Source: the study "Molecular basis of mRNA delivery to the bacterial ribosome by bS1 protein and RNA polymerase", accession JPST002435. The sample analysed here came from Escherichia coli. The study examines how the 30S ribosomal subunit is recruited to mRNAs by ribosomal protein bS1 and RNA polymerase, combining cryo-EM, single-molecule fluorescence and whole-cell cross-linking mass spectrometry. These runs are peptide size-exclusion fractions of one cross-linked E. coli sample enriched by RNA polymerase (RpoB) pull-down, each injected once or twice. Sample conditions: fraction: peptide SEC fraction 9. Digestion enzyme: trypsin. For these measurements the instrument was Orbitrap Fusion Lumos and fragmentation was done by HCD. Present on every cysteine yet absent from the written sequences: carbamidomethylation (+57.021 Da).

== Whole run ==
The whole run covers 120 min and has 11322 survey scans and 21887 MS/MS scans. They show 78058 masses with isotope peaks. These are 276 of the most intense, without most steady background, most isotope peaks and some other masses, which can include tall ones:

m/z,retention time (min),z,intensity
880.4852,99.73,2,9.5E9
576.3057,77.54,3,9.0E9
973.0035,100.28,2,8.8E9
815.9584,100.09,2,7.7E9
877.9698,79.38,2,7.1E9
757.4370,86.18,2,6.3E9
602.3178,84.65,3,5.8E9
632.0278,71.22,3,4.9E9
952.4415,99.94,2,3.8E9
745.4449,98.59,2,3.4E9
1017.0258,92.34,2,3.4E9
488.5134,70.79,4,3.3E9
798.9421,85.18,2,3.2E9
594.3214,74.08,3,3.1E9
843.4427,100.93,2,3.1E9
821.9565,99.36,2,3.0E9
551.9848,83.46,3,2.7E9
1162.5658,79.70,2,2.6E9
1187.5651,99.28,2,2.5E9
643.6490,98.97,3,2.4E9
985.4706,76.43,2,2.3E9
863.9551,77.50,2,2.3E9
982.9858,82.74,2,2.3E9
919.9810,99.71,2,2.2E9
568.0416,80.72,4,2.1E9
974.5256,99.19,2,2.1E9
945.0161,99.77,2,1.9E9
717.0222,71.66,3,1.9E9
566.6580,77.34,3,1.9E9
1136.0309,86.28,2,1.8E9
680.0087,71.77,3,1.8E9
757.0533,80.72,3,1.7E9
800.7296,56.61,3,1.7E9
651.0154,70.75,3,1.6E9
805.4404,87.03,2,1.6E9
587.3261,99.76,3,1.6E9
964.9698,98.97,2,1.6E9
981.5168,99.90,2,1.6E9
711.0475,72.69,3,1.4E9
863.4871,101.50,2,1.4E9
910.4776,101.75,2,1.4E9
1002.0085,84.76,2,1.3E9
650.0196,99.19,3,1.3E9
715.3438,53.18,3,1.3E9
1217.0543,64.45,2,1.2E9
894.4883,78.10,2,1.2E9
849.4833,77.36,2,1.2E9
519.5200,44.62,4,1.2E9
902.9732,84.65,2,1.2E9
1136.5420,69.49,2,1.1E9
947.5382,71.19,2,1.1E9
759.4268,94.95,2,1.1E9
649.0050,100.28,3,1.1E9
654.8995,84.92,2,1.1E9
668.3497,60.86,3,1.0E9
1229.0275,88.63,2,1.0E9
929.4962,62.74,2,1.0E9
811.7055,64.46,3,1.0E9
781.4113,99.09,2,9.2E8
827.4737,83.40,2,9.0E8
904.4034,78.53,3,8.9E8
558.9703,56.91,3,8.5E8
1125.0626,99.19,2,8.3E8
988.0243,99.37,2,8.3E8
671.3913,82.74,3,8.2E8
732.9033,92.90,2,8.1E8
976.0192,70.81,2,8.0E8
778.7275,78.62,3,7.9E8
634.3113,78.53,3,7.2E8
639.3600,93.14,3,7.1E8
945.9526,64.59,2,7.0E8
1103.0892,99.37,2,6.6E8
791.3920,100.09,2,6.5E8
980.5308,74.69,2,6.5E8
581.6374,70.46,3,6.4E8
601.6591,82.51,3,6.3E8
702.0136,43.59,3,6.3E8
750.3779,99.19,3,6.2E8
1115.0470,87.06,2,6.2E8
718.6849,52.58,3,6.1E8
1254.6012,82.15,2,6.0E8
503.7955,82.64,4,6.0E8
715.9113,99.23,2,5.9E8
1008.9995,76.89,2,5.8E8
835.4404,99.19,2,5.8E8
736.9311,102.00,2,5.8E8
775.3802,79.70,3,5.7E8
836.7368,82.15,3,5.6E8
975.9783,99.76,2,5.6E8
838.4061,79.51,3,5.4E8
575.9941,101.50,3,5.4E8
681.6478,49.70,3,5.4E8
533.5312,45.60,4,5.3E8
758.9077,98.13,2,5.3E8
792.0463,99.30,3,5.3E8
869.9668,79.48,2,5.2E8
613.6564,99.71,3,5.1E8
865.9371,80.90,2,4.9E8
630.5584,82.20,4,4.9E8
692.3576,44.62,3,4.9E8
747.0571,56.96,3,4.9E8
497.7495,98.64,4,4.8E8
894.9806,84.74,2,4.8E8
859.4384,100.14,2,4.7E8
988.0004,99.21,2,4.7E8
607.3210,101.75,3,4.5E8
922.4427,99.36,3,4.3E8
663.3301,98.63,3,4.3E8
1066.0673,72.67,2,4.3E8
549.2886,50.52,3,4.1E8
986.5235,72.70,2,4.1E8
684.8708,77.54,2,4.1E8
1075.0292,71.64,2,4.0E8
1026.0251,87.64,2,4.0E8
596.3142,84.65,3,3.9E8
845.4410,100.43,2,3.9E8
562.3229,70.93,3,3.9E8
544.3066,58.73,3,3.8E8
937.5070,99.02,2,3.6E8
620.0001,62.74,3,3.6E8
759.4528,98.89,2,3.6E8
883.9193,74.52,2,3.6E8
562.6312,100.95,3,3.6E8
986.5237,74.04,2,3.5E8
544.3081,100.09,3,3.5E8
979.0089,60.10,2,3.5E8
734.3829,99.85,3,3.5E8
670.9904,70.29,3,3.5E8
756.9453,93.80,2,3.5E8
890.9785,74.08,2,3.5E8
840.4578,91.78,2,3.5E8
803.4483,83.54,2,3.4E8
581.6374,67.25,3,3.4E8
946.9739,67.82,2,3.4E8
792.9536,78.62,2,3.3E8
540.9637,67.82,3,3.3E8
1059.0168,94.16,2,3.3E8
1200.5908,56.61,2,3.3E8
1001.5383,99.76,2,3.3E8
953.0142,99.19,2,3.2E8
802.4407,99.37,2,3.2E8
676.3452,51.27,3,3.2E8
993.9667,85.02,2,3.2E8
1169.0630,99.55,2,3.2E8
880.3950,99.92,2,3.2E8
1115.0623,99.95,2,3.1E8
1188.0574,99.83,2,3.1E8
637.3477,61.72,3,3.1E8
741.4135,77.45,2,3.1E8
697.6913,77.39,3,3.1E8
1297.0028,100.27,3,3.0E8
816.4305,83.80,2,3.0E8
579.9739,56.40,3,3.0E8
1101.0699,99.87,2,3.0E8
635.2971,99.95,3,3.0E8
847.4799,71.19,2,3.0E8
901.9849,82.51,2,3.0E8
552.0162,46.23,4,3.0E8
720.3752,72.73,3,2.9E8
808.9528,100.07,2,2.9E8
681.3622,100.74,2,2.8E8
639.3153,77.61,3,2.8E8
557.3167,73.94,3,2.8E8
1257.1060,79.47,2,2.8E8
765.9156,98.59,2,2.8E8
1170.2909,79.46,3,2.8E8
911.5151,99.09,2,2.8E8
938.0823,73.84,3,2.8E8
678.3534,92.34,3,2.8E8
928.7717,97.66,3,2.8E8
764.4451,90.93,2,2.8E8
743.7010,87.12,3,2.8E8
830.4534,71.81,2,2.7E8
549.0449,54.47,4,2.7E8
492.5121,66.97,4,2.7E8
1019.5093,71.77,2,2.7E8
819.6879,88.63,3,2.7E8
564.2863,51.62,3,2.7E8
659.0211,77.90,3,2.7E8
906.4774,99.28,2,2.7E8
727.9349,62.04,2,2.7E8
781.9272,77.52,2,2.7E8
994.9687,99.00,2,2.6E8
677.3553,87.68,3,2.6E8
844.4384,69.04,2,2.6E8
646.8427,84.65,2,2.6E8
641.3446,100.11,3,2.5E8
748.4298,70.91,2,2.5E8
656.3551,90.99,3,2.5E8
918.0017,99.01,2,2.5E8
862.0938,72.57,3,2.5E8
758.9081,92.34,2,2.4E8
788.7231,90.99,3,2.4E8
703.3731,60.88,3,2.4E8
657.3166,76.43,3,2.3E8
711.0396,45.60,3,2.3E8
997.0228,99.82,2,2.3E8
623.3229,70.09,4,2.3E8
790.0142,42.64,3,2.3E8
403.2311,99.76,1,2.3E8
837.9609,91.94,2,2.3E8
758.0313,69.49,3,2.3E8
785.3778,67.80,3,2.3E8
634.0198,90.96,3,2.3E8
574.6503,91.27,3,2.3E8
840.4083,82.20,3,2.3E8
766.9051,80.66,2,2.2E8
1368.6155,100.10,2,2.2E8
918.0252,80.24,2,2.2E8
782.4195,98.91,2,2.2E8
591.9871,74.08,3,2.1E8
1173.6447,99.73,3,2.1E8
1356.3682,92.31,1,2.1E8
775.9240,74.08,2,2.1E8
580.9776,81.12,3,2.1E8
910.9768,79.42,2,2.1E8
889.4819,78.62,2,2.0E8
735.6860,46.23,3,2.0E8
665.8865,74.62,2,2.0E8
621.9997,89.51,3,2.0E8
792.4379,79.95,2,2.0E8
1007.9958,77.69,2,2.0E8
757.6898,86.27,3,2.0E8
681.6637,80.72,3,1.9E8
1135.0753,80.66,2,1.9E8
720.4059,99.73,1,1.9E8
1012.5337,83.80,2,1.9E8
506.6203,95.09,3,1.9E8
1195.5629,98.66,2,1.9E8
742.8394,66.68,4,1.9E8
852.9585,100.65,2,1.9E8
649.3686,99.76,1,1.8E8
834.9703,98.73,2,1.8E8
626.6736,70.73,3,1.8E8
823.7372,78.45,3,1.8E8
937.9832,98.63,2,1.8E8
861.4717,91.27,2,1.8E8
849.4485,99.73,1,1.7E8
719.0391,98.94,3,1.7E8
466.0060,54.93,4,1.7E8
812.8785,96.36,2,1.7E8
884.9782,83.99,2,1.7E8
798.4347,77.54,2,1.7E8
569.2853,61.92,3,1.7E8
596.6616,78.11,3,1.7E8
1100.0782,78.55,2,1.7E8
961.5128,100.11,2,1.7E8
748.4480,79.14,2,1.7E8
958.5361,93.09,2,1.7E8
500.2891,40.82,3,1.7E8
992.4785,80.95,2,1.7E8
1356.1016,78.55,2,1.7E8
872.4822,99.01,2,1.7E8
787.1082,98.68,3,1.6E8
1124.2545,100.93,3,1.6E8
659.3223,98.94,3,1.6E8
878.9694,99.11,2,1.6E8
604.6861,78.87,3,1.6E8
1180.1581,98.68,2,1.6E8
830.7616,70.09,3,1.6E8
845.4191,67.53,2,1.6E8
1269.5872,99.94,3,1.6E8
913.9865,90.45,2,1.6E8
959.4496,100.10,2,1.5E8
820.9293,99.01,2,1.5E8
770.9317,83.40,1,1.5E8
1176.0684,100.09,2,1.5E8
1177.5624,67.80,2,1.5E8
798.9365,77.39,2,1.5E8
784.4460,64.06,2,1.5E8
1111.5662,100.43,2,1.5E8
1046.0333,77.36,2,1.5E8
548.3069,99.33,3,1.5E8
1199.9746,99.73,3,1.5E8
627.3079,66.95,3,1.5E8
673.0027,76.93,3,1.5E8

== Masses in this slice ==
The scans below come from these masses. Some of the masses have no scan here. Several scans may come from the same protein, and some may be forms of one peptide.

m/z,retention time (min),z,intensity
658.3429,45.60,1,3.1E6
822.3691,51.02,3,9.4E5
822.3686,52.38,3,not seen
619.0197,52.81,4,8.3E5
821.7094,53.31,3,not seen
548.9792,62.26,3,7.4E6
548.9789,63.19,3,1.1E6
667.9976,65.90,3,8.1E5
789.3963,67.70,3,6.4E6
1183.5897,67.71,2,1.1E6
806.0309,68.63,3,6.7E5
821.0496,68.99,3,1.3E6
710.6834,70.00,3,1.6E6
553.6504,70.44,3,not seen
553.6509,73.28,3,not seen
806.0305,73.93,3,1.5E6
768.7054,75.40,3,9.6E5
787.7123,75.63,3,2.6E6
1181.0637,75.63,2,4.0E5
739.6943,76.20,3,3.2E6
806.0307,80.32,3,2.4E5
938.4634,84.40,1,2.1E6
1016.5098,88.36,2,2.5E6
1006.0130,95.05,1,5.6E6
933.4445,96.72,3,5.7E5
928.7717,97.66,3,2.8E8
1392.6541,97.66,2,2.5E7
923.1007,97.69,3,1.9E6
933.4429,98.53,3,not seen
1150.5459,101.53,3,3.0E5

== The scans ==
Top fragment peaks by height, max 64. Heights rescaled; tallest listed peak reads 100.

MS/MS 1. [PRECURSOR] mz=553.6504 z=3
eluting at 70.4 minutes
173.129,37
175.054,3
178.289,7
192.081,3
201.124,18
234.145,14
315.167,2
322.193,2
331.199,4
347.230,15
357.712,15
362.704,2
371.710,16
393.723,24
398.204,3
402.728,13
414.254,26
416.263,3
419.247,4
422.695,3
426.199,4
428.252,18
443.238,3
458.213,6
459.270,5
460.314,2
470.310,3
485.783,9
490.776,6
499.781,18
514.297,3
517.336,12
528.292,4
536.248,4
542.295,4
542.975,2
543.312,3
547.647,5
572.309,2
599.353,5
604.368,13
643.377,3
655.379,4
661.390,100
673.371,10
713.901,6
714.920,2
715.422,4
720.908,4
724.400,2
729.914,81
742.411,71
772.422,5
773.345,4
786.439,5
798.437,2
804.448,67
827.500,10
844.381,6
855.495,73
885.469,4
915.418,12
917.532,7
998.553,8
Leading candidate: SLLREE(me)IE(me)GSGILSK
Match probability: 0.85
From: DNA-directed RNA polymerase subunit beta (rpoB, P0A8V4)
Fragment annotation: 173.129 (a2) | 201.124 (b2) | 234.145 (y2) | 315.167 (GSGI internal) | 322.193 (y7-H2O^2) | 331.199 (y7^2) | 347.230 (y3) | 362.704 (b6-H2O^2) | 371.710 (b6^2) | 393.723 (y8-H2O^2) | 402.728 (y8^2) | 419.247 (b7-H2O^2) | 428.252 (b7^2) | 459.270 (y9^2) | 460.314 (y4) | 470.310 (b4) | 490.776 (b8-H2O^2) | 499.781 (b8^2) | 517.336 (y5) | 528.292 (b9^2) | 542.295 (LREE(me) internal) | 547.647 (p-H2O^3) | 599.353 (b5) | 604.368 (y6) | 643.377 (y7-H2O) | 661.390 (y7) | 673.371 (y12^2) | 720.908 (y13-H2O^2) | 724.400 (b6-H2O) | 729.914 (y13^2) | 742.411 (b6) | 804.448 (y8) | 827.500 (a7) | 855.495 (b7) | 917.532 (y9) | 998.553 (b8)

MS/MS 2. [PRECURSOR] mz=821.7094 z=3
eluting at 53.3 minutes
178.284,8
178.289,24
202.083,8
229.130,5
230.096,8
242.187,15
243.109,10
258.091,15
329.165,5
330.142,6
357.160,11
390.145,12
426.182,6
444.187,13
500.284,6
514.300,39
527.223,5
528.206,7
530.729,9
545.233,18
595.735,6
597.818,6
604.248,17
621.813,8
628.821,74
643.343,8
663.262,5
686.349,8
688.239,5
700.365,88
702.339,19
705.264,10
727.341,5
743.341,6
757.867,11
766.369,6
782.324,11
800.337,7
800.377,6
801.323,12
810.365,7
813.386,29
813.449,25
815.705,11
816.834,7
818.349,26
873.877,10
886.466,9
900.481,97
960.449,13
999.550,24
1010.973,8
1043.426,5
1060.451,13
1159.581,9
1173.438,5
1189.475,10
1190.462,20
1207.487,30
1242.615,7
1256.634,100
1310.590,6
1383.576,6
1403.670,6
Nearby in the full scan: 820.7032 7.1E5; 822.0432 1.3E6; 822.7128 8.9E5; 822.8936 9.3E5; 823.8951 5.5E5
Leading candidate: SNQNTCINQM(ox)PCVSLGEPVE(me)R
Match probability: 0.80
From: DNA-directed RNA polymerase subunit beta (rpoB, P0A8V4), if the peptide is right
Fragment annotation: 202.083 (b2) | 230.096 (PC-CO internal) | 243.109 (NQ internal) | 258.091 (PC internal) | 330.142 (b3) | 357.160 (PCV internal) | 390.145 (NQM(ox) internal) | 444.187 (b4) | 500.284 (y9^2) | 514.300 (y4) | 527.223 (b5-H2O) | 528.206 (b5-NH3) | 545.233 (b5) | 628.821 (y11^2) | 643.343 (y5) | 688.239 (b6-NH3) | 700.365 (y6) | 702.339 (y12^2) | 705.264 (b6) | 766.369 (y13^2) | 800.337 (b7-H2O) | 800.377 (p-CH4SO^3) | 801.323 (b7-NH3) | 813.449 (y7) | 815.705 (p-H2O^3) | 818.349 (b7) | 900.481 (y8) | 999.550 (y9) | 1043.426 (b9-NH3) | 1060.451 (b9) | 1159.581 (y10) | 1189.475 (b10-H2O) | 1190.462 (b10-NH3) | 1207.487 (b10) | 1256.634 (y11) | 1403.670 (y12)

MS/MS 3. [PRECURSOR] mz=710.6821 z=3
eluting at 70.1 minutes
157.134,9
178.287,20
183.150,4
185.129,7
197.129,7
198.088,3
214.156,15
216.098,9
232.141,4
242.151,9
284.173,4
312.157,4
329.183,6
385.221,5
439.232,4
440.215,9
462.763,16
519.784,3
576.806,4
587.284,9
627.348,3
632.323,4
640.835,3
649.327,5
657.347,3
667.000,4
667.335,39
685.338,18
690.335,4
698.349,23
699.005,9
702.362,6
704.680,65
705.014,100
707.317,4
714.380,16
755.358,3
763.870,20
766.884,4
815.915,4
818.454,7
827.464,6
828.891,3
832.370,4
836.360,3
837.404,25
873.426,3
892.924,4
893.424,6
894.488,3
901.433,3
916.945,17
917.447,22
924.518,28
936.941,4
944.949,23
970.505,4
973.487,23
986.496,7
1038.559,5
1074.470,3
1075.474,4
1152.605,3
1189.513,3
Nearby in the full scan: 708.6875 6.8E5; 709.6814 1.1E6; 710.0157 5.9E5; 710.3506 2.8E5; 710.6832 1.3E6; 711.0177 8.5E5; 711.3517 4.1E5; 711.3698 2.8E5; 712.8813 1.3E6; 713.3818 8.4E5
Leading candidate: QLSQFMDQNNPLSEITHK
Match probability: 0.99
From: DNA-directed RNA polymerase subunit beta (rpoB, P0A8V4)
Fragment annotation: 198.088 (SQ-H2O internal) | 214.156 (a2) | 216.098 (SQ internal) | 242.151 (b2) | 284.173 (y2) | 312.157 (b3-NH3) | 329.183 (b3) | 385.221 (y3) | 439.232 (b4-H2O) | 440.215 (b4-NH3) | 462.763 (y8^2) | 519.784 (y9^2) | 576.806 (y10^2) | 587.284 (b5-NH3) | 627.348 (y5) | 632.323 (y11-NH3^2) | 640.835 (y11^2) | 698.349 (y12^2) | 704.680 (p-H2O^3) | 705.014 (p-NH3^3) | 714.380 (y6) | 755.358 (y13-NH3^2) | 763.870 (y13^2) | 827.464 (y7) | 828.891 (y14-NH3^2) | 832.370 (b7-H2O) | 837.404 (y14^2) | 892.924 (y15-NH3^2) | 893.424 (y15-NH3^2 isotope) | 901.433 (y15^2) | 924.518 (y8) | 944.949 (y16^2) | 1038.559 (y9) | 1074.470 (b9-H2O) | 1075.474 (b9-H2O isotope) | 1152.605 (y10)

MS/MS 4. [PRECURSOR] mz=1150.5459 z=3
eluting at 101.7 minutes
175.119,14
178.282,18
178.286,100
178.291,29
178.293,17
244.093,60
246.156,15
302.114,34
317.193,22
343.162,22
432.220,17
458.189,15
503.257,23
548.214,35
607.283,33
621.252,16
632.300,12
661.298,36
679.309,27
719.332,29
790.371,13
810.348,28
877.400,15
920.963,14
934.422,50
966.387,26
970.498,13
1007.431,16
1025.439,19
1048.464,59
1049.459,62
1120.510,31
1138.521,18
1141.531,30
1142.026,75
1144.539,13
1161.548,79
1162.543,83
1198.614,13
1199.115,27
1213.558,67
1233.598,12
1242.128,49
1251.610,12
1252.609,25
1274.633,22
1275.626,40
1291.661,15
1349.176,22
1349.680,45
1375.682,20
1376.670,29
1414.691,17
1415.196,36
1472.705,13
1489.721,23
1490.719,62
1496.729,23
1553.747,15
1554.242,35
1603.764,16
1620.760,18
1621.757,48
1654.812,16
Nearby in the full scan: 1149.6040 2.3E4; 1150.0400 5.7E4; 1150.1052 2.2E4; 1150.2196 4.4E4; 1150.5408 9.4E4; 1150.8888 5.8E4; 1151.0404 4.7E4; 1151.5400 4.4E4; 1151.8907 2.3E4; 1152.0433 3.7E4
Leading candidate: DQVDYMDVSTQQVVSVGASLIPFLEHDDANR isolated at M+1
Match probability: 0.45
Close rivals: DQVDYMDVSTQQ(deam)VVSVGASLIPFLEHDDANR (0.15); DQVDYMDVSTQ(deam)QVVSVGASLIPFLEHDDANR (0.10)
From: DNA-directed RNA polymerase subunit beta (rpoB, P0A8V4), if the peptide is right
Fragment annotation (first sequence): 175.119 (y1) | 244.093 (b2) | 343.162 (b3) | 458.189 (b4) | 607.283 (y10^2) | 621.252 (b5) | 920.963 (y17^2) | 966.387 (b8) | 970.498 (y18^2) | 1144.539 (p-NH3^3) | 1198.614 (y22^2) | 1199.115 (y22^2 isotope) | 1213.558 (y10) | 1242.128 (y23^2) | 1291.661 (y24^2) | 1349.176 (y25^2) | 1349.680 (y25^2 isotope) | 1414.691 (y26^2) | 1415.196 (y26^2 isotope) | 1553.747 (y28^2) | 1554.242 (y28^2 isotope) | 1654.812 (y15)

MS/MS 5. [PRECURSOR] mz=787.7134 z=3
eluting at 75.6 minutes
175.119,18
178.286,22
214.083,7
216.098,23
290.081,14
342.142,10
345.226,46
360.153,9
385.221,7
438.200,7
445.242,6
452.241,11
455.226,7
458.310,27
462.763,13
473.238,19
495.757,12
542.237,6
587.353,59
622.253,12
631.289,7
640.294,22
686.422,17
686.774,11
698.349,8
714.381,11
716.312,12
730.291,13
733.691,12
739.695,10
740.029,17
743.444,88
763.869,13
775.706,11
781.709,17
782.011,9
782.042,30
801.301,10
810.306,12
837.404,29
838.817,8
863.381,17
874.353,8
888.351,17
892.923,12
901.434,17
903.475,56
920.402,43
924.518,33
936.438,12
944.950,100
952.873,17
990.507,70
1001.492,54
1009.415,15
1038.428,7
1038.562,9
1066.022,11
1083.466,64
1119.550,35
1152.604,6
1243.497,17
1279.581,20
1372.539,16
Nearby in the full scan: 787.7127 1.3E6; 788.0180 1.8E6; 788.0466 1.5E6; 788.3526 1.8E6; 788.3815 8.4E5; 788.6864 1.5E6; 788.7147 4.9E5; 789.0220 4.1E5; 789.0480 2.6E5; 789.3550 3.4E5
Against scan 3, the neutral mass is about 231.09 Da heavier. Shared peaks include that scan's y8^2, y9, y10, y12^2, y13^2, y14^2, y15^2 and y16^2. Moved by the same mass: that scan's b2 to 473.238 (b5 here).
Leading candidate: GSSQLSQFMDQNNPLSEITHK
Match probability: 0.99
From: DNA-directed RNA polymerase subunit beta (rpoB, P0A8V4)
Fragment annotation: 214.083 (b3-H2O) | 342.142 (b4-H2O) | 360.153 (b4) | 385.221 (y3) | 445.242 (a5) | 455.226 (b5-H2O) | 462.763 (y8^2) | 473.238 (b5) | 698.349 (y12^2) | 714.381 (y6) | 739.695 (y19^3) | 740.029 (y19^3 isotope) | 763.869 (y13^2) | 781.709 (p-H2O^3) | 782.042 (p-NH3^3) | 837.404 (y14^2) | 892.923 (y15-NH3^2) | 901.434 (y15^2) | 924.518 (y8) | 936.438 (y16-NH3^2) | 944.950 (y16^2) | 1001.492 (y17^2) | 1038.562 (y9) | 1152.604 (y10)

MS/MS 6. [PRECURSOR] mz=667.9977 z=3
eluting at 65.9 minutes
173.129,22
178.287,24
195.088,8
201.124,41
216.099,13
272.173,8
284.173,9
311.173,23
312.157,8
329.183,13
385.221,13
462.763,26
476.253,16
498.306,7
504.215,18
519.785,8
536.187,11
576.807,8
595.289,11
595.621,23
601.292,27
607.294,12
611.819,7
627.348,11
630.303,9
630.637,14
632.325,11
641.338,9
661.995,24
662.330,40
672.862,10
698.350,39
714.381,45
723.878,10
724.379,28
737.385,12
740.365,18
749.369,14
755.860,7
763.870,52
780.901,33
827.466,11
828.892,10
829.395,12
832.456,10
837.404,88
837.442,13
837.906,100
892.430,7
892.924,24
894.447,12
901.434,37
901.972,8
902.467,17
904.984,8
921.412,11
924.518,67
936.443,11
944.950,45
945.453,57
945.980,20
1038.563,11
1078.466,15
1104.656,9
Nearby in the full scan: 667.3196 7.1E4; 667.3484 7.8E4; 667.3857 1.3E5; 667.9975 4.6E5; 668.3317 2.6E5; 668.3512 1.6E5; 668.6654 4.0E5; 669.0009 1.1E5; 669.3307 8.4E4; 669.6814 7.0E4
Against scan 3, this peptide measures about 128.05 Da lighter. Shared peaks include that scan's y9, y9^2, y10^2, y12^2, y13^2, y14^2, y15^2 and y16^2. Shifted by that mass: scan 3's b3 to 201.124 (b2 here).
Leading candidate: LSQFMDQNNPLSEITHK
Match probability: 0.99
From: DNA-directed RNA polymerase subunit beta (rpoB, P0A8V4)
Fragment annotation: 173.129 (a2) | 201.124 (b2) | 216.099 (SQ internal) | 284.173 (y2) | 311.173 (b3-H2O) | 312.157 (b3-NH3) | 329.183 (b3) | 385.221 (y3) | 462.763 (y8^2) | 476.253 (b4) | 498.306 (y4) | 519.785 (y9^2) | 576.807 (y10^2) | 601.292 (y15^3) | 607.294 (b5) | 627.348 (y5) | 630.303 (y16^3) | 630.637 (y16^3 isotope) | 632.325 (y11-NH3^2) | 661.995 (p-H2O^3) | 662.330 (p-H2O^3 isotope) | 698.350 (y12^2) | 714.381 (y6) | 763.870 (y13^2) | 827.466 (y7) | 828.892 (y14-NH3^2) | 829.395 (y14-NH3^2 isotope) | 837.404 (y14^2) | 837.906 (y14^2 isotope) | 892.430 (y15-H2O^2) | 892.924 (y15-NH3^2) | 901.434 (y15^2) | 924.518 (y8) | 936.443 (y16-NH3^2) | 944.950 (y16^2) | 945.453 (y16^2 isotope) | 1038.563 (y9) | 1078.466 (b9)

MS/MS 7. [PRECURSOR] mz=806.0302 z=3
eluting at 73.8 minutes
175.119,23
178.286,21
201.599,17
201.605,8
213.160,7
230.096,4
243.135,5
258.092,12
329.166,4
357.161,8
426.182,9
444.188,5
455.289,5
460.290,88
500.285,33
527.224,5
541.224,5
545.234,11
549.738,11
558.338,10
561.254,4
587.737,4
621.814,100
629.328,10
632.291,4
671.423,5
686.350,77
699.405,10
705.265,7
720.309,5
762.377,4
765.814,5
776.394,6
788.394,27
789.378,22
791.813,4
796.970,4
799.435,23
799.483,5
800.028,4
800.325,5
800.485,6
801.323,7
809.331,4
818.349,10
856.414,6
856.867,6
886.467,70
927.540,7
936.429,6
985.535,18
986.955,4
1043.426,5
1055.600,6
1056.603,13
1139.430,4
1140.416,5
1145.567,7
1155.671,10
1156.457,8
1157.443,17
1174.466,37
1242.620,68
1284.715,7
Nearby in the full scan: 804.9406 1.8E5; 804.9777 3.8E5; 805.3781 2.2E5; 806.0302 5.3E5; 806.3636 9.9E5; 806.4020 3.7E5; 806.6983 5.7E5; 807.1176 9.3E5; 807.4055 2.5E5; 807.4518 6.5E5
Leading candidate: SNQNTCIN(-nh3)QMPCVSLGEPVER
Match probability: 0.55
Close rivals: SNQNTCINQ(-nh3)MPCVSLGEPVER (0.20)
From: DNA-directed RNA polymerase subunit beta (rpoB, P0A8V4), if the peptide is right
Fragment annotation (first sequence): 175.119 (y1) | 230.096 (PC-CO internal) | 258.092 (PC internal) | 357.161 (QMP internal) | 444.188 (b4) | 500.285 (y4) | 527.224 (b5-H2O) | 545.234 (b5) | 621.814 (y11^2) | 629.328 (y5) | 686.350 (y6) | 705.265 (b6) | 799.435 (y7) | 800.028 (p-H2O^3) | 801.323 (b7-NH3) | 818.349 (b7) | 856.414 (y15^2) | 886.467 (y8) | 936.429 (y16^2) | 985.535 (y9) | 986.955 (y17^2) | 1043.426 (b9) | 1145.567 (y10) | 1156.457 (b10-H2O) | 1157.443 (b10-NH3) | 1174.466 (b10) | 1242.620 (y11)

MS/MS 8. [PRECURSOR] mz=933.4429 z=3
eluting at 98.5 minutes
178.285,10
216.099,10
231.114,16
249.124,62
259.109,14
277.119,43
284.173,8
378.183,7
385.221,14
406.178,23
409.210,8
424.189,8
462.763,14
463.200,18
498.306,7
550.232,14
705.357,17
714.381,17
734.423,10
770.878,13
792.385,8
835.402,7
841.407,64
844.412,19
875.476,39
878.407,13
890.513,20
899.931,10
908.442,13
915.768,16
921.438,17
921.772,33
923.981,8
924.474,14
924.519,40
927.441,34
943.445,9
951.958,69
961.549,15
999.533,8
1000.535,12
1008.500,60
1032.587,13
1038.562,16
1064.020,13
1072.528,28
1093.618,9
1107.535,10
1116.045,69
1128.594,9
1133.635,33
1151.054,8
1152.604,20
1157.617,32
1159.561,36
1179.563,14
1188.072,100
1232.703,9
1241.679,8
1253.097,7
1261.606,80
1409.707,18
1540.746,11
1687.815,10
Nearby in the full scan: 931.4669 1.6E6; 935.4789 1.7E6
Leading candidate: none found

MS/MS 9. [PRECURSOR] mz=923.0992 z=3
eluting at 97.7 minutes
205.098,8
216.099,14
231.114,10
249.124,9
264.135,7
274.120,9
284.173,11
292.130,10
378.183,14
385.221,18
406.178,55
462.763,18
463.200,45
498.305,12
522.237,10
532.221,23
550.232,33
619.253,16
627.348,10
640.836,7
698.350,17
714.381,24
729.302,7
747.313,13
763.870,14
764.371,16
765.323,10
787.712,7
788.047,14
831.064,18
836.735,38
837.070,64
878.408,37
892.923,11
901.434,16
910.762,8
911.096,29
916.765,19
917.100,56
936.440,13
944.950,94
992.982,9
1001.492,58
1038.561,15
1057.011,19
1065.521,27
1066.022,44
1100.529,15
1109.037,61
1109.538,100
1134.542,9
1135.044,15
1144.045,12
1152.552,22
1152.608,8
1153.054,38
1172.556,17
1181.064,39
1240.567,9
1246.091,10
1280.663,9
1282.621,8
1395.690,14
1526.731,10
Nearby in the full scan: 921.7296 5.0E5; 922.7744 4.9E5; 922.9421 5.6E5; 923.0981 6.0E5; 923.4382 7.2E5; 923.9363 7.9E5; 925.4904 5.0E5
Leading candidate: not identified

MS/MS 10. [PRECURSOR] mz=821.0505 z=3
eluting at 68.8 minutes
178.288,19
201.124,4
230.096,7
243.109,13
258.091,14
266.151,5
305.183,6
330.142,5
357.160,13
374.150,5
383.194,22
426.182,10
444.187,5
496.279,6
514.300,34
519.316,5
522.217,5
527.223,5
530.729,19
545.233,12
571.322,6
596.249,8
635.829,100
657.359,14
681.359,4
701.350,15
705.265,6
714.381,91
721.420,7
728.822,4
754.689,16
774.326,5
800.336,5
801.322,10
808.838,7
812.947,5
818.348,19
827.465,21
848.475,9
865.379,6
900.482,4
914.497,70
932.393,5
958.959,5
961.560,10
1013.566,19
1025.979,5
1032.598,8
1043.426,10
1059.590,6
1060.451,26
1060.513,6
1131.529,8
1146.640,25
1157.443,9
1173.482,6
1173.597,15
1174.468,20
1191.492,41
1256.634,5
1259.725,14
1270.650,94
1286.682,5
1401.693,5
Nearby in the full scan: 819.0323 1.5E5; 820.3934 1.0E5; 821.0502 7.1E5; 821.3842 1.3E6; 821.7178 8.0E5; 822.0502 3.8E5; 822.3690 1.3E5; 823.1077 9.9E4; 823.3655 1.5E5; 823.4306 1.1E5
Leading candidate: SNQNTCINQMPCVSLGE(me)PVE(me)R
Match probability: 0.85
From: DNA-directed RNA polymerase subunit beta (rpoB, P0A8V4)
Fragment annotation: 201.124 (SL internal) | 230.096 (PC-CO internal) | 243.109 (NQ internal) | 258.091 (PC internal) | 330.142 (b3) | 357.160 (QMP internal) | 374.150 (NQM internal) | 444.187 (b4) | 514.300 (y4) | 527.223 (b5-H2O) | 545.233 (b5) | 635.829 (y11^2) | 657.359 (y5) | 701.350 (y12^2) | 705.265 (b6) | 714.381 (y6) | 800.336 (b7-H2O) | 801.322 (b7-NH3) | 818.348 (b7) | 827.465 (y7) | 914.497 (y8) | 932.393 (b8) | 958.959 (y16^2) | 1013.566 (y9) | 1043.426 (b9-NH3) | 1060.451 (b9) | 1173.482 (b10-H2O) | 1173.597 (y10) | 1174.468 (b10-NH3) | 1191.492 (b10) | 1270.650 (y11) | 1401.693 (y12)

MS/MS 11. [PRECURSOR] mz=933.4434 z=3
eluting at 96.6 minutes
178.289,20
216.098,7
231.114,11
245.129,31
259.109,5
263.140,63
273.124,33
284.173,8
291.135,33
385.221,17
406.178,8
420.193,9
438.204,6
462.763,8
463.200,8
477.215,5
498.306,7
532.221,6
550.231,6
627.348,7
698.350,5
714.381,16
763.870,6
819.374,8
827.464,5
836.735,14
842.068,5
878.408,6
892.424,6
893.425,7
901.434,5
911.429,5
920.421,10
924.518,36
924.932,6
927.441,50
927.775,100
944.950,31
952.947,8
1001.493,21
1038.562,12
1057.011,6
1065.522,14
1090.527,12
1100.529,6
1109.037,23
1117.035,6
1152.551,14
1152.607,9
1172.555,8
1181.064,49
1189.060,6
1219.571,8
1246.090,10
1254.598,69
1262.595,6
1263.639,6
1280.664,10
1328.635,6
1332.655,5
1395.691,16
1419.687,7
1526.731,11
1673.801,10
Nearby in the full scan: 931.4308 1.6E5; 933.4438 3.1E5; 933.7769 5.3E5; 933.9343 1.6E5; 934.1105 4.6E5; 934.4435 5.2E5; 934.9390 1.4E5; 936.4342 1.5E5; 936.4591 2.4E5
Compared with scan 5, the neutral mass is about 437.19 Da heavier. The peaks in common include that scan's y8^2, y9, y10, y12^2, y13^2, y15^2, y16^2 and y17^2.
Leading candidate: E(me)FFGSSQLSQFMDQNNPLSEITHK
Match probability: 0.90
From: DNA-directed RNA polymerase subunit beta (rpoB, P0A8V4)
Fragment annotation: 216.098 (SQ internal) | 263.140 (a2) | 273.124 (b2-H2O) | 284.173 (y2) | 291.135 (b2) | 385.221 (y3) | 420.193 (b3-H2O) | 438.204 (b3) | 462.763 (y8^2) | 477.215 (b4-H2O) | 498.306 (y4) | 627.348 (y5) | 698.350 (y12^2) | 714.381 (y6) | 763.870 (y13^2) | 827.464 (y7) | 836.735 (y22^3) | 892.424 (b8-H2O) | 893.425 (b8-H2O isotope) | 901.434 (y15^2) | 924.518 (y8) | 927.441 (p-H2O^3) | 927.775 (p-NH3^3) | 944.950 (y16^2) | 1001.493 (y17^2) | 1038.562 (y9) | 1057.011 (y18-NH3^2) | 1065.522 (y18^2) | 1100.529 (y19-NH3^2) | 1109.037 (y19^2) | 1152.551 (y20^2) | 1152.607 (y10) | 1172.555 (y21-NH3^2) | 1181.064 (y21^2) | 1246.090 (y22-NH3^2) | 1254.598 (y22^2) | 1263.639 (y11-NH3) | 1280.664 (y11) | 1395.691 (y12) | 1526.731 (y13) | 1673.801 (y14)

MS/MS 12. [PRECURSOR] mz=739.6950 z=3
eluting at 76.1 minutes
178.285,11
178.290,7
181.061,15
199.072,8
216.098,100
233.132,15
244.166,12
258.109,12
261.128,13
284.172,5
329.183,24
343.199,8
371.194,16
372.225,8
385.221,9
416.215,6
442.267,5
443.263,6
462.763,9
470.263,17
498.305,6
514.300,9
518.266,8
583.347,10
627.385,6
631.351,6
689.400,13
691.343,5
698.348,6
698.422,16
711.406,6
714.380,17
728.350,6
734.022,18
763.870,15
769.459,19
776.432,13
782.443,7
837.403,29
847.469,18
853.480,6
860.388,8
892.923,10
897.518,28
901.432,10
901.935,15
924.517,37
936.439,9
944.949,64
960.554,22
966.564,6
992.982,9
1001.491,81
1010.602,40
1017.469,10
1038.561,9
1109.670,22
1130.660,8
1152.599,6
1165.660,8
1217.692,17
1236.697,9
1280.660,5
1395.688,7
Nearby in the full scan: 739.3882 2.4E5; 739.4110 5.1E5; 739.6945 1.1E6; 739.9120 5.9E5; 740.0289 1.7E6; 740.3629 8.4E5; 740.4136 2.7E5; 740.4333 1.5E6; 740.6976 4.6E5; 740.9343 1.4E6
Relative to scan 3, the neutral mass is about 87.04 Da heavier. Recurring here: scan 3's y8^2, y9, y10, y12^2, y13^2, y14^2, y15^2 and y16^2. Shifted by that mass: that scan's b2 to 329.183 (b3 here), b3 to 416.215 (b4 here).
Leading candidate: SQLSQFMDQNNPLSEITHK
Match probability: 0.99
From: DNA-directed RNA polymerase subunit beta (rpoB, P0A8V4)
Fragment annotation: 199.072 (b2-NH3) | 216.098 (b2) | 284.172 (y2) | 329.183 (b3) | 385.221 (y3) | 416.215 (b4) | 462.763 (y8^2) | 498.305 (y4) | 691.343 (b6) | 698.348 (y12^2) | 714.380 (y6) | 734.022 (p-NH3^3) | 763.870 (y13^2) | 837.403 (y14^2) | 892.923 (y15-NH3^2) | 901.432 (y15^2) | 901.935 (y15^2 isotope) | 924.517 (y8) | 936.439 (y16-NH3^2) | 944.949 (y16^2) | 992.982 (y17-NH3^2) | 1001.491 (y17^2) | 1038.561 (y9) | 1152.599 (y10) | 1280.660 (y11) | 1395.688 (y12)

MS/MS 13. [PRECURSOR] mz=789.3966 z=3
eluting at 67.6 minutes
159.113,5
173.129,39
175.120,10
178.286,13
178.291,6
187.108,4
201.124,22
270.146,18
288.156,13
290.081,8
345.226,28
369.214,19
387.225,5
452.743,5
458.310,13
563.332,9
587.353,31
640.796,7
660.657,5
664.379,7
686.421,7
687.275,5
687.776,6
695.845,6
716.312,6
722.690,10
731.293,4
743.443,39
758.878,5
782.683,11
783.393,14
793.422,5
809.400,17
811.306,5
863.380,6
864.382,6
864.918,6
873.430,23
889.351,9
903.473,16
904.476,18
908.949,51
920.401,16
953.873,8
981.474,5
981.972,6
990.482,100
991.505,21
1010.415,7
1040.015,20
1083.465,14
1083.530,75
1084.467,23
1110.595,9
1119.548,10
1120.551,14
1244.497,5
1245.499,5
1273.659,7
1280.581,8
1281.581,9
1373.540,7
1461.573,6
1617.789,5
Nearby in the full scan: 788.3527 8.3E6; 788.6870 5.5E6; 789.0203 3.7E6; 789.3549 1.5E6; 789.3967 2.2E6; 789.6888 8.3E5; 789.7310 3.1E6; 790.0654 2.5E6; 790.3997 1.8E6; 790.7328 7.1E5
Leading candidate: SLSVYAQTNEYGFLETPYRK
Match probability: 0.99
From: DNA-directed RNA polymerase subunit beta (rpoB, P0A8V4)
Fragment annotation: 159.113 (SV-CO internal) | 173.129 (a2) | 187.108 (SV internal) | 201.124 (b2) | 270.146 (b3-H2O) | 288.156 (b3) | 369.214 (b4-H2O) | 387.225 (b4) | 563.332 (y4) | 664.379 (y5) | 722.690 (y18^3) | 758.878 (y12^2) | 783.393 (p-H2O^3) | 793.422 (y6) | 809.400 (y13^2) | 864.918 (y14-NH3^2) | 873.430 (y14^2) | 908.949 (y15^2) | 981.474 (y16-H2O^2) | 981.972 (y16-NH3^2) | 990.482 (y16^2) | 1040.015 (y17^2) | 1083.530 (y18^2) | 1110.595 (y9) | 1273.659 (y10) | 1617.789 (y13)

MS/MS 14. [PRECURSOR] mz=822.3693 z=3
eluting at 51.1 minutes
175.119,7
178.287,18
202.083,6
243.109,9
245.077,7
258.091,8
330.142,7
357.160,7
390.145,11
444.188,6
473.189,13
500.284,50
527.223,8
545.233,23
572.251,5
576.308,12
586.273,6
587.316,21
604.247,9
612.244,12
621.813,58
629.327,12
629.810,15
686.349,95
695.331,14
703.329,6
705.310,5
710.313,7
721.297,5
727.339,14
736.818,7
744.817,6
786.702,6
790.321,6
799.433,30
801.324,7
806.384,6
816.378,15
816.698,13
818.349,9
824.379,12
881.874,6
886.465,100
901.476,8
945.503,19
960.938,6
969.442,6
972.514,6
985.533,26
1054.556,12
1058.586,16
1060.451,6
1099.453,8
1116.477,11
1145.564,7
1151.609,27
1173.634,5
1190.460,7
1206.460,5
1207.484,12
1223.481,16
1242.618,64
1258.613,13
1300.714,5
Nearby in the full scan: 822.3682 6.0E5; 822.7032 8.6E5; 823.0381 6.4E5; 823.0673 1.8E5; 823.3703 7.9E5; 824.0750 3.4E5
Compared with scan 10, this peptide measures about 3.96 Da heavier. Recurring here: scan 10's b3, b4, b5, b7 and b9. Shifted by that mass, divided by the ion's charge: scan 10's y12^2 to 703.329, y16^2 to 960.938.
Leading candidate: SNQNTCINQM(diox)PCVSLGEPVER
Match probability: 0.90
From: DNA-directed RNA polymerase subunit beta (rpoB, P0A8V4)
Fragment annotation: 175.119 (y1) | 202.083 (b2) | 243.109 (NQ internal) | 258.091 (PC internal) | 330.142 (b3) | 357.160 (PCV internal) | 444.188 (b4) | 500.284 (y4) | 527.223 (b5-H2O) | 545.233 (b5) | 621.813 (y11^2) | 629.327 (y5) | 686.349 (y6) | 703.329 (y12^2) | 799.433 (y7) | 801.324 (b7-NH3) | 816.698 (p-NH3^3) | 818.349 (b7) | 824.379 (y14^2) | 886.465 (y8) | 960.938 (y16^2) | 985.533 (y9) | 1060.451 (b9) | 1145.564 (y10) | 1206.460 (b10-NH3) | 1223.481 (b10) | 1242.618 (y11)

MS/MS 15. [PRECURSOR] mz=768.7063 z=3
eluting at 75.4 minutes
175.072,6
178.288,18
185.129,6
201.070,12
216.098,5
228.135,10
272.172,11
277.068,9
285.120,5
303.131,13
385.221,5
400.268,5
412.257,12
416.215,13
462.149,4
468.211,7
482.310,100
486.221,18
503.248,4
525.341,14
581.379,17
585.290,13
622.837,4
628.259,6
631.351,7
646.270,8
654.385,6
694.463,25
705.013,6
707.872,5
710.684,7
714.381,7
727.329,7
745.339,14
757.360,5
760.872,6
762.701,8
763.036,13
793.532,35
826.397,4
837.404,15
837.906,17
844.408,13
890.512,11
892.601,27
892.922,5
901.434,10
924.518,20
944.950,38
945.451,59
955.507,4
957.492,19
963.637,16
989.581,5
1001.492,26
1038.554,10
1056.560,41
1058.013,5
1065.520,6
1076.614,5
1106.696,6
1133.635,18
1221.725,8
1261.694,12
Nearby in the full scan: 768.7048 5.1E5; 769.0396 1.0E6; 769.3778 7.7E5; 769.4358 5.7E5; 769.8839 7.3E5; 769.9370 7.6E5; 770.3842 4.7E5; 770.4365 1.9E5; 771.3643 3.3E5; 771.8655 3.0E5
Against scan 5, the neutral mass is about 57.02 Da lighter. The peaks in common include that scan's y3, y6, y8, y9, y14^2, y15^2, y16^2 and y17^2. Moved by the same mass: that scan's b4 to 303.131 (b3 here), b5 to 416.215 (b4 here).
Leading candidate: SSQLSQFMDQNNPLSEITHK
Match probability: 0.90
From: DNA-directed RNA polymerase subunit beta (rpoB, P0A8V4)
Fragment annotation: 175.072 (b2) | 285.120 (b3-H2O) | 303.131 (b3) | 385.221 (y3) | 416.215 (b4) | 486.221 (b5-NH3) | 503.248 (b5) | 710.684 (y18^3) | 714.381 (y6) | 762.701 (p-H2O^3) | 763.036 (p-NH3^3) | 837.404 (y14^2) | 837.906 (y14^2 isotope) | 892.922 (y15-NH3^2) | 901.434 (y15^2) | 924.518 (y8) | 944.950 (y16^2) | 945.451 (y16^2 isotope) | 1001.492 (y17^2) | 1038.554 (y9) | 1065.520 (y18^2)

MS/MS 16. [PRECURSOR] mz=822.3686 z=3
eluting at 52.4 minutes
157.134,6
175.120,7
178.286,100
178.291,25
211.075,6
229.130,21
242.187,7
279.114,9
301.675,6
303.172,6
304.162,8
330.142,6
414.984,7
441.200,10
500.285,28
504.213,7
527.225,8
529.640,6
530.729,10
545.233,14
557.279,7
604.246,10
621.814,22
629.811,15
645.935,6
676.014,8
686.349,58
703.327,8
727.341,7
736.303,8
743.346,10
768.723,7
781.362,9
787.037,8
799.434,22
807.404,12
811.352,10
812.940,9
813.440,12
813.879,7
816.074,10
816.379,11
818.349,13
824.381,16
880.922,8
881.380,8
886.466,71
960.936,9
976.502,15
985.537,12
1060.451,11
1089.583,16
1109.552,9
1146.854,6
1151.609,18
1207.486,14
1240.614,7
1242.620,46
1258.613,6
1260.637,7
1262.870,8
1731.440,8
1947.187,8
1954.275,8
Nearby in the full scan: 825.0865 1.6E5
Same precursor as scan 14. A modification may sit on another residue here, which would move the fragments between the two sites. Recurring here: scan 14's y4, y6, y7, y8, y9, y12^2, y14^2 and y16^2.
Leading candidate: SNQNTCINQM(ox)P(ox)CVSLGEPVER
Match probability: 0.90
From: DNA-directed RNA polymerase subunit beta (rpoB, P0A8V4)
Fragment annotation: 175.120 (y1) | 304.162 (y2) | 330.142 (b3) | 500.285 (y4) | 527.225 (b5-H2O) | 545.233 (b5) | 629.811 (y11^2) | 686.349 (y6) | 703.327 (y12^2) | 799.434 (y7) | 818.349 (b7) | 824.381 (y14^2) | 880.922 (y15^2) | 886.466 (y8) | 960.936 (y16^2) | 985.537 (y9) | 1060.451 (b9) | 1207.486 (b10) | 1240.614 (y11-H2O) | 1258.613 (y11)

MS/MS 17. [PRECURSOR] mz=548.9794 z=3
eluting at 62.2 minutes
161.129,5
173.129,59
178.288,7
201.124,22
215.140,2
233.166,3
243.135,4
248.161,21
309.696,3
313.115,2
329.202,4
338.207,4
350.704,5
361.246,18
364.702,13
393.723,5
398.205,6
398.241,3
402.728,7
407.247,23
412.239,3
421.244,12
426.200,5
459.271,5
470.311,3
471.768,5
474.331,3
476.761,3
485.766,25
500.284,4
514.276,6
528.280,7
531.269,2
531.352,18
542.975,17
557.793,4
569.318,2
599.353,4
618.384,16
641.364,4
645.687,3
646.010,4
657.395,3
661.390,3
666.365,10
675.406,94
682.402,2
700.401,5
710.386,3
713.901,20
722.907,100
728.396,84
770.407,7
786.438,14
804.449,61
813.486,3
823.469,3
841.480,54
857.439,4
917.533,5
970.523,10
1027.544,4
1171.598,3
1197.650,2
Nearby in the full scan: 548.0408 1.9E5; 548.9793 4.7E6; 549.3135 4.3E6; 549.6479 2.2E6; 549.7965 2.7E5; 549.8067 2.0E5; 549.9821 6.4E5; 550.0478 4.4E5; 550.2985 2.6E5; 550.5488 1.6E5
Leading candidate: not identified

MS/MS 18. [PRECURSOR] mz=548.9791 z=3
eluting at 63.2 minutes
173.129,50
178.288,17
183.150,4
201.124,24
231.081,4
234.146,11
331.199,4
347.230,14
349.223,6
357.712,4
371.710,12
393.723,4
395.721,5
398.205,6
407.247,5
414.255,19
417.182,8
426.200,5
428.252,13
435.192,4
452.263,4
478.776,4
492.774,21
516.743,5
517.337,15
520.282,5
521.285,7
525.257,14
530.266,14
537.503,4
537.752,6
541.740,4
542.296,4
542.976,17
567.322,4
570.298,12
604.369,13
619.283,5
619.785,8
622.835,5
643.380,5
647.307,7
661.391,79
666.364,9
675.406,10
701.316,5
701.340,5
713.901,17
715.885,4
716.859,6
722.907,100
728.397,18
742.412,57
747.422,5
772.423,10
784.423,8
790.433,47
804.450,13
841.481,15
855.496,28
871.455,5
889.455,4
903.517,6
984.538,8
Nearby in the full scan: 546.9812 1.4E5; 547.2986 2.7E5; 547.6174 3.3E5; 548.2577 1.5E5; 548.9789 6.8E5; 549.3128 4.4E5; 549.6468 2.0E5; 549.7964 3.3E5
Leading candidate: SLLRE(me)EIEGSGILSK
Match probability: 0.35
Close rivals: SLLREE(me)IEGSGILSK (0.35); SLLR(me)EEIEGSGILSK (0.20)
From: DNA-directed RNA polymerase subunit beta (rpoB, P0A8V4)
Fragment annotation (first sequence): 173.129 (a2) | 201.124 (b2) | 234.146 (y2) | 331.199 (y7^2) | 347.230 (y3) | 371.710 (b6^2) | 395.721 (y8^2) | 428.252 (b7^2) | 452.263 (y9^2) | 492.774 (b8^2) | 517.337 (y5) | 521.285 (b9^2) | 542.296 (LRE(me)E internal) | 542.976 (p-H2O^3) | 604.369 (y6) | 643.380 (y7-H2O) | 661.391 (y7) | 666.364 (y12^2) | 713.901 (y13-H2O^2) | 722.907 (y13^2) | 742.412 (b6) | 772.423 (y8-H2O) | 790.433 (y8) | 855.496 (b7) | 903.517 (y9) | 984.538 (b8)

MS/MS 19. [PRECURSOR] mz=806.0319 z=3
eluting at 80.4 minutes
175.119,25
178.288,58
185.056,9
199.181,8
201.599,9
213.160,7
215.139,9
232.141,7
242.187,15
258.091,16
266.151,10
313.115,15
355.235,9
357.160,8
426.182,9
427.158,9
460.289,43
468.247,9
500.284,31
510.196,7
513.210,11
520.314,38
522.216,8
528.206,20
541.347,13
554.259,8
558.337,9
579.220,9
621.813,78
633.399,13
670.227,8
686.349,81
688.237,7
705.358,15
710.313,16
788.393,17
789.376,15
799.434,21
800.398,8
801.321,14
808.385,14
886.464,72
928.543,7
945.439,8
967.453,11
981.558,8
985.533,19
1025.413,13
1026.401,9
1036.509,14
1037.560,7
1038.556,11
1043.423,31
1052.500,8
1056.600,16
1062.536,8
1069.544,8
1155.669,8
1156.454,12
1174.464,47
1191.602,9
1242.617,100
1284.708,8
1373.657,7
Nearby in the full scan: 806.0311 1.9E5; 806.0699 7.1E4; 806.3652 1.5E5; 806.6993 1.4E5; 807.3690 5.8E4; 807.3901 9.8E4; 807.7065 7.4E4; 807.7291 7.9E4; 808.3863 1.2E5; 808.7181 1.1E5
Compared with scan 16, this peptide measures about 49.01 Da lighter. Shared peaks include that scan's y1, y4, y6, y7, y8 and y9.
Leading candidate: SN(-nh3)QNTCINQMPCVSLGEPVER
Match probability: 0.60
Close rivals: SNQ(-nh3)NTCINQMPCVSLGEPVER (0.10)
From: DNA-directed RNA polymerase subunit beta (rpoB, P0A8V4), if the peptide is right
Fragment annotation (first sequence): 175.119 (y1) | 185.056 (b2) | 258.091 (PC internal) | 313.115 (b3) | 357.160 (QMP internal) | 427.158 (b4) | 500.284 (y4) | 510.196 (b5-H2O) | 528.206 (b5) | 621.813 (y11^2) | 670.227 (b6-H2O) | 686.349 (y6) | 688.237 (b6) | 799.434 (y7) | 801.321 (b7) | 808.385 (y14^2) | 886.464 (y8) | 985.533 (y9) | 1025.413 (b9-H2O) | 1026.401 (b9-NH3) | 1043.423 (b9) | 1156.454 (b10-H2O) | 1174.464 (b10) | 1242.617 (y11) | 1373.657 (y12)

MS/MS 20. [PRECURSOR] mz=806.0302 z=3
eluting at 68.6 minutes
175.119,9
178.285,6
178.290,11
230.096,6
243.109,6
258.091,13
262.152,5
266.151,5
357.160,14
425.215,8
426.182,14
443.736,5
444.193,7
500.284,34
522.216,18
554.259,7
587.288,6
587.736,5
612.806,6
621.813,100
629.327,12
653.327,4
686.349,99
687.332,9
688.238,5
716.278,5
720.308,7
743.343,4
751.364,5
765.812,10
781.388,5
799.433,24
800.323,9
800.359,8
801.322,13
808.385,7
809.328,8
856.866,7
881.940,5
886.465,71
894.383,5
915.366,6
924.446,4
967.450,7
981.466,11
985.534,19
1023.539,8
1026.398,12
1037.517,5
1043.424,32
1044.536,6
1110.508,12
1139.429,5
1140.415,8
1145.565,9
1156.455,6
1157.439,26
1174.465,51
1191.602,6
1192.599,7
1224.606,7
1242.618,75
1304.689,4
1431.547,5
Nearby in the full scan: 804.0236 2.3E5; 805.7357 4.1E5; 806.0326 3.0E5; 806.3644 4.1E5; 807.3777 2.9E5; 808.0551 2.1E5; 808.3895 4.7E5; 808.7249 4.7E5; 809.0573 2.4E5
Leading candidate: SN(-nh3)QNTCINQMPCVSLGEPVER
Match probability: 0.30
Close rivals: SNQN(-nh3)TCINQMPCVSLGEPVER (0.30); SNQ(-nh3)NTCINQMPCVSLGEPVER (0.10)
From: DNA-directed RNA polymerase subunit beta (rpoB, P0A8V4), if the peptide is right
Fragment annotation (first sequence): 175.119 (y1) | 230.096 (PC-CO internal) | 243.109 (QN internal) | 258.091 (PC internal) | 357.160 (QMP internal) | 443.736 (y8^2) | 444.193 (PCVS internal) | 500.284 (y4) | 612.806 (y11-H2O^2) | 621.813 (y11^2) | 629.327 (y5) | 686.349 (y6) | 687.332 (y12^2) | 688.238 (b6) | 751.364 (y13^2) | 799.433 (y7) | 800.359 (p-NH3^3) | 801.322 (b7) | 808.385 (y14^2) | 886.465 (y8) | 915.366 (b8) | 985.534 (y9) | 1026.398 (b9-NH3) | 1043.424 (b9) | 1145.565 (y10) | 1156.455 (b10-H2O) | 1157.439 (b10-NH3) | 1174.465 (b10) | 1224.606 (y11-H2O) | 1242.618 (y11) | 1431.547 (b12)

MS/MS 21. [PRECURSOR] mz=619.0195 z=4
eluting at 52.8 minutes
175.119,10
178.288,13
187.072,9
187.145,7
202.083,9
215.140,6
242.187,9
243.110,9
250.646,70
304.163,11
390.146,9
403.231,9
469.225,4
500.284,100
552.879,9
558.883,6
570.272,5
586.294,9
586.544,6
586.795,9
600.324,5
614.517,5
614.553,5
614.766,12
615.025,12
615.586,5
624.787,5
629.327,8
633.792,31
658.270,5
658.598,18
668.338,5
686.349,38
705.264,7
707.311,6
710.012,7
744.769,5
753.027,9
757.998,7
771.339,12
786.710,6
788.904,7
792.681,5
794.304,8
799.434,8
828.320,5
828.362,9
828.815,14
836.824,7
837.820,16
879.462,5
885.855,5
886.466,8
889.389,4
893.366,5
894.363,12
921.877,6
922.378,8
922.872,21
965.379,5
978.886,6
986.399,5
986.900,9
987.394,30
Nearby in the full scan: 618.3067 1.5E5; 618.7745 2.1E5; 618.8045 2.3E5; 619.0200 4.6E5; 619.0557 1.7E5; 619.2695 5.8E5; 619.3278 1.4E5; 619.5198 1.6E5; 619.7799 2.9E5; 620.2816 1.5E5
Leading candidate: none found

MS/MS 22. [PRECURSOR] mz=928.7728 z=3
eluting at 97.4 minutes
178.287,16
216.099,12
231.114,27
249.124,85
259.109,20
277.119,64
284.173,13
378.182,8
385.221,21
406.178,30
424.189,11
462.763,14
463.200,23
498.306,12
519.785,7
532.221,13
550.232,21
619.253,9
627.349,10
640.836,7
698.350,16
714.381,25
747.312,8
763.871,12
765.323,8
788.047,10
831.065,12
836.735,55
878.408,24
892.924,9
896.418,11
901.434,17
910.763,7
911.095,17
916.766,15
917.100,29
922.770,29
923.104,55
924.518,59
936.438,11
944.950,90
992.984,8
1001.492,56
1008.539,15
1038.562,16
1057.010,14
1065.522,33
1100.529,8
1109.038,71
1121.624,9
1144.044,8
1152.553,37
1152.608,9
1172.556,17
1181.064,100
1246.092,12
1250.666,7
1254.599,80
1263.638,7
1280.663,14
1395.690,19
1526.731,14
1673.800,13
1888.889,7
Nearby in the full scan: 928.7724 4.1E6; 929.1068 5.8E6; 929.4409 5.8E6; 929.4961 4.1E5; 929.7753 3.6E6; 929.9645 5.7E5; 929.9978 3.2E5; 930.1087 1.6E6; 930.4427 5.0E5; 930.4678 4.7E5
Relative to scan 11, the neutral mass is about 14.01 Da lighter. The peaks in common include scan 11's y16^2, y17^2, y18^2, y19^2, y20^2, y21^2, y22^2 and y22^3. Moved by the same mass: that scan's b2 to 277.119, b3 to 424.189.
Leading candidate: EFFGSSQLSQFMDQNNPLSEITHK
Match probability: 0.99
From: DNA-directed RNA polymerase subunit beta (rpoB, P0A8V4)
Fragment annotation: 216.099 (SQ internal) | 249.124 (a2) | 259.109 (b2-H2O) | 277.119 (b2) | 284.173 (y2) | 385.221 (y3) | 406.178 (b3-H2O) | 424.189 (b3) | 462.763 (y8^2) | 463.200 (b4-H2O) | 498.306 (y4) | 519.785 (y9^2) | 550.232 (b5-H2O) | 627.349 (y5) | 640.836 (y11^2) | 698.350 (y12^2) | 714.381 (y6) | 763.871 (y13^2) | 765.323 (b7-H2O) | 836.735 (y22^3) | 878.408 (b8-H2O) | 892.924 (y15-NH3^2) | 896.418 (b8) | 901.434 (y15^2) | 922.770 (p-H2O^3) | 923.104 (p-NH3^3) | 924.518 (y8) | 936.438 (y16-NH3^2) | 944.950 (y16^2) | 992.984 (y17-NH3^2) | 1001.492 (y17^2) | 1038.562 (y9) | 1057.010 (y18-NH3^2) | 1065.522 (y18^2) | 1100.529 (y19-NH3^2) | 1109.038 (y19^2) | 1144.044 (y20-NH3^2) | 1152.553 (y20^2) | 1152.608 (y10) | 1172.556 (y21-NH3^2) | 1181.064 (y21^2) | 1246.092 (y22-NH3^2) | 1254.599 (y22^2) | 1263.638 (y11-NH3) | 1280.663 (y11) | 1395.690 (y12) | 1526.731 (y13) | 1673.800 (y14) | 1888.889 (y16)

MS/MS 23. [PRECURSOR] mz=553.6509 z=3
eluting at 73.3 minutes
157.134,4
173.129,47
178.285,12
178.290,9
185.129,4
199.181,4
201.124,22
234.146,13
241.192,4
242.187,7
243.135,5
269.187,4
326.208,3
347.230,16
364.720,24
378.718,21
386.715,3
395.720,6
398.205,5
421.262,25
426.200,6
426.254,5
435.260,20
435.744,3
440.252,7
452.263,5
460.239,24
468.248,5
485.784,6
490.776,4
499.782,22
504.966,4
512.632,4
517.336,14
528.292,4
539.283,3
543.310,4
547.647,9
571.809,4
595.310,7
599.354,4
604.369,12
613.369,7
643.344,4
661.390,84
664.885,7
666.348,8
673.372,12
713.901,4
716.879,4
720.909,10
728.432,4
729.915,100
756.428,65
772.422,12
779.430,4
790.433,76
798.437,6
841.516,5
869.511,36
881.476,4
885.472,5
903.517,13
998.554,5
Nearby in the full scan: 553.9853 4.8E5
The same precursor as scan 1, but 3 min later. A modification may sit on another residue here, which would move the fragments between the two sites. The peaks in common include that scan's b9^2, y2, y3, y5, y6, y7, y12^2 and y13^2.
Leading candidate: SLLRE(me)E(me)IEGSGILSK
Match probability: 0.60
Close rivals: SLLR(me)EE(me)IEGSGILSK (0.30)
From: DNA-directed RNA polymerase subunit beta (rpoB, P0A8V4)
Fragment annotation (first sequence): 173.129 (a2) | 201.124 (b2) | 234.146 (y2) | 243.135 (IE internal) | 347.230 (y3) | 378.718 (b6^2) | 386.715 (y8-H2O^2) | 395.720 (y8^2) | 426.254 (b7-H2O^2) | 435.260 (b7^2) | 452.263 (y9^2) | 490.776 (b8-H2O^2) | 499.782 (b8^2) | 517.336 (y5) | 528.292 (b9^2) | 547.647 (p-H2O^3) | 571.809 (b10^2) | 604.369 (y6) | 613.369 (b5) | 661.390 (y7) | 673.372 (y12^2) | 720.909 (y13-H2O^2) | 728.432 (a6) | 729.915 (y13^2) | 756.428 (b6) | 772.422 (y8-H2O) | 790.433 (y8) | 841.516 (a7) | 869.511 (b7) | 903.517 (y9) | 998.554 (b8)

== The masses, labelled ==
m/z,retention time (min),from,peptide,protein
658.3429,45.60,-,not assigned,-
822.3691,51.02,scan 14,SNQNTCINQM(diox)PCVSLGEPVER,rpoB
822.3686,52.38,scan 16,SNQNTCINQM(ox)P(ox)CVSLGEPVER,rpoB
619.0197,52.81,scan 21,not assigned,-
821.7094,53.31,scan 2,SNQNTCINQM(ox)PCVSLGEPVE(me)R (uncertain),"rpoB, if the peptide is right"
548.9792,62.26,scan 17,not assigned,-
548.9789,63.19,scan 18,SLLRE(me)EIEGSGILSK (site uncertain),rpoB
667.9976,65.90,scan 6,LSQFMDQNNPLSEITHK,rpoB
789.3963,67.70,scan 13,SLSVYAQTNEYGFLETPYRK,rpoB
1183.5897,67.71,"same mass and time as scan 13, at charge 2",SLSVYAQTNEYGFLETPYRK,rpoB
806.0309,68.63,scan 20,SN(-nh3)QNTCINQMPCVSLGEPVER (only a guess),"rpoB, if the peptide is right"
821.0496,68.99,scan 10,SNQNTCINQMPCVSLGE(me)PVE(me)R,rpoB
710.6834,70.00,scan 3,QLSQFMDQNNPLSEITHK,rpoB
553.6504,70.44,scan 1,SLLREE(me)IE(me)GSGILSK,rpoB
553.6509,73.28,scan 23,SLLRE(me)E(me)IEGSGILSK (site uncertain),rpoB
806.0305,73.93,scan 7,SNQNTCIN(-nh3)QMPCVSLGEPVER (uncertain),"rpoB, if the peptide is right"
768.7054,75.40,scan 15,SSQLSQFMDQNNPLSEITHK,rpoB
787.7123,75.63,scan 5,GSSQLSQFMDQNNPLSEITHK,rpoB
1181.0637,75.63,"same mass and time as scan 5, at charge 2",GSSQLSQFMDQNNPLSEITHK,rpoB
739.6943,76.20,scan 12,SQLSQFMDQNNPLSEITHK,rpoB
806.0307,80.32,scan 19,SN(-nh3)QNTCINQMPCVSLGEPVER (uncertain),"rpoB, if the peptide is right"
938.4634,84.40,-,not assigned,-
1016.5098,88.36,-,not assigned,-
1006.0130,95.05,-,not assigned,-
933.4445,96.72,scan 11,E(me)FFGSSQLSQFMDQNNPLSEITHK,rpoB
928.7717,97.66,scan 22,EFFGSSQLSQFMDQNNPLSEITHK,rpoB
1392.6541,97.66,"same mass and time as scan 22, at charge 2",EFFGSSQLSQFMDQNNPLSEITHK,rpoB
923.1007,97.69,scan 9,not assigned,-
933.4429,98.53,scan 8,not assigned,-
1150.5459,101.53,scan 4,DQVDYMDVSTQQVVSVGASLIPFLEHDDANR isolated at M+1 (only a guess),"rpoB, if the peptide is right"

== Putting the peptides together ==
- Scans 1, 3, 5, 6, 10, 11, 12, 13, 14, 15, 16, 18, 22 and 23: 9 peptides of DNA-directed RNA polymerase subunit beta (rpoB, P0A8V4). These scans cover residues 408-422, 504-527, 574-593 and 759-779 of its 1342 residues. Scans 2, 4, 7, 19 and 20 may belong here too.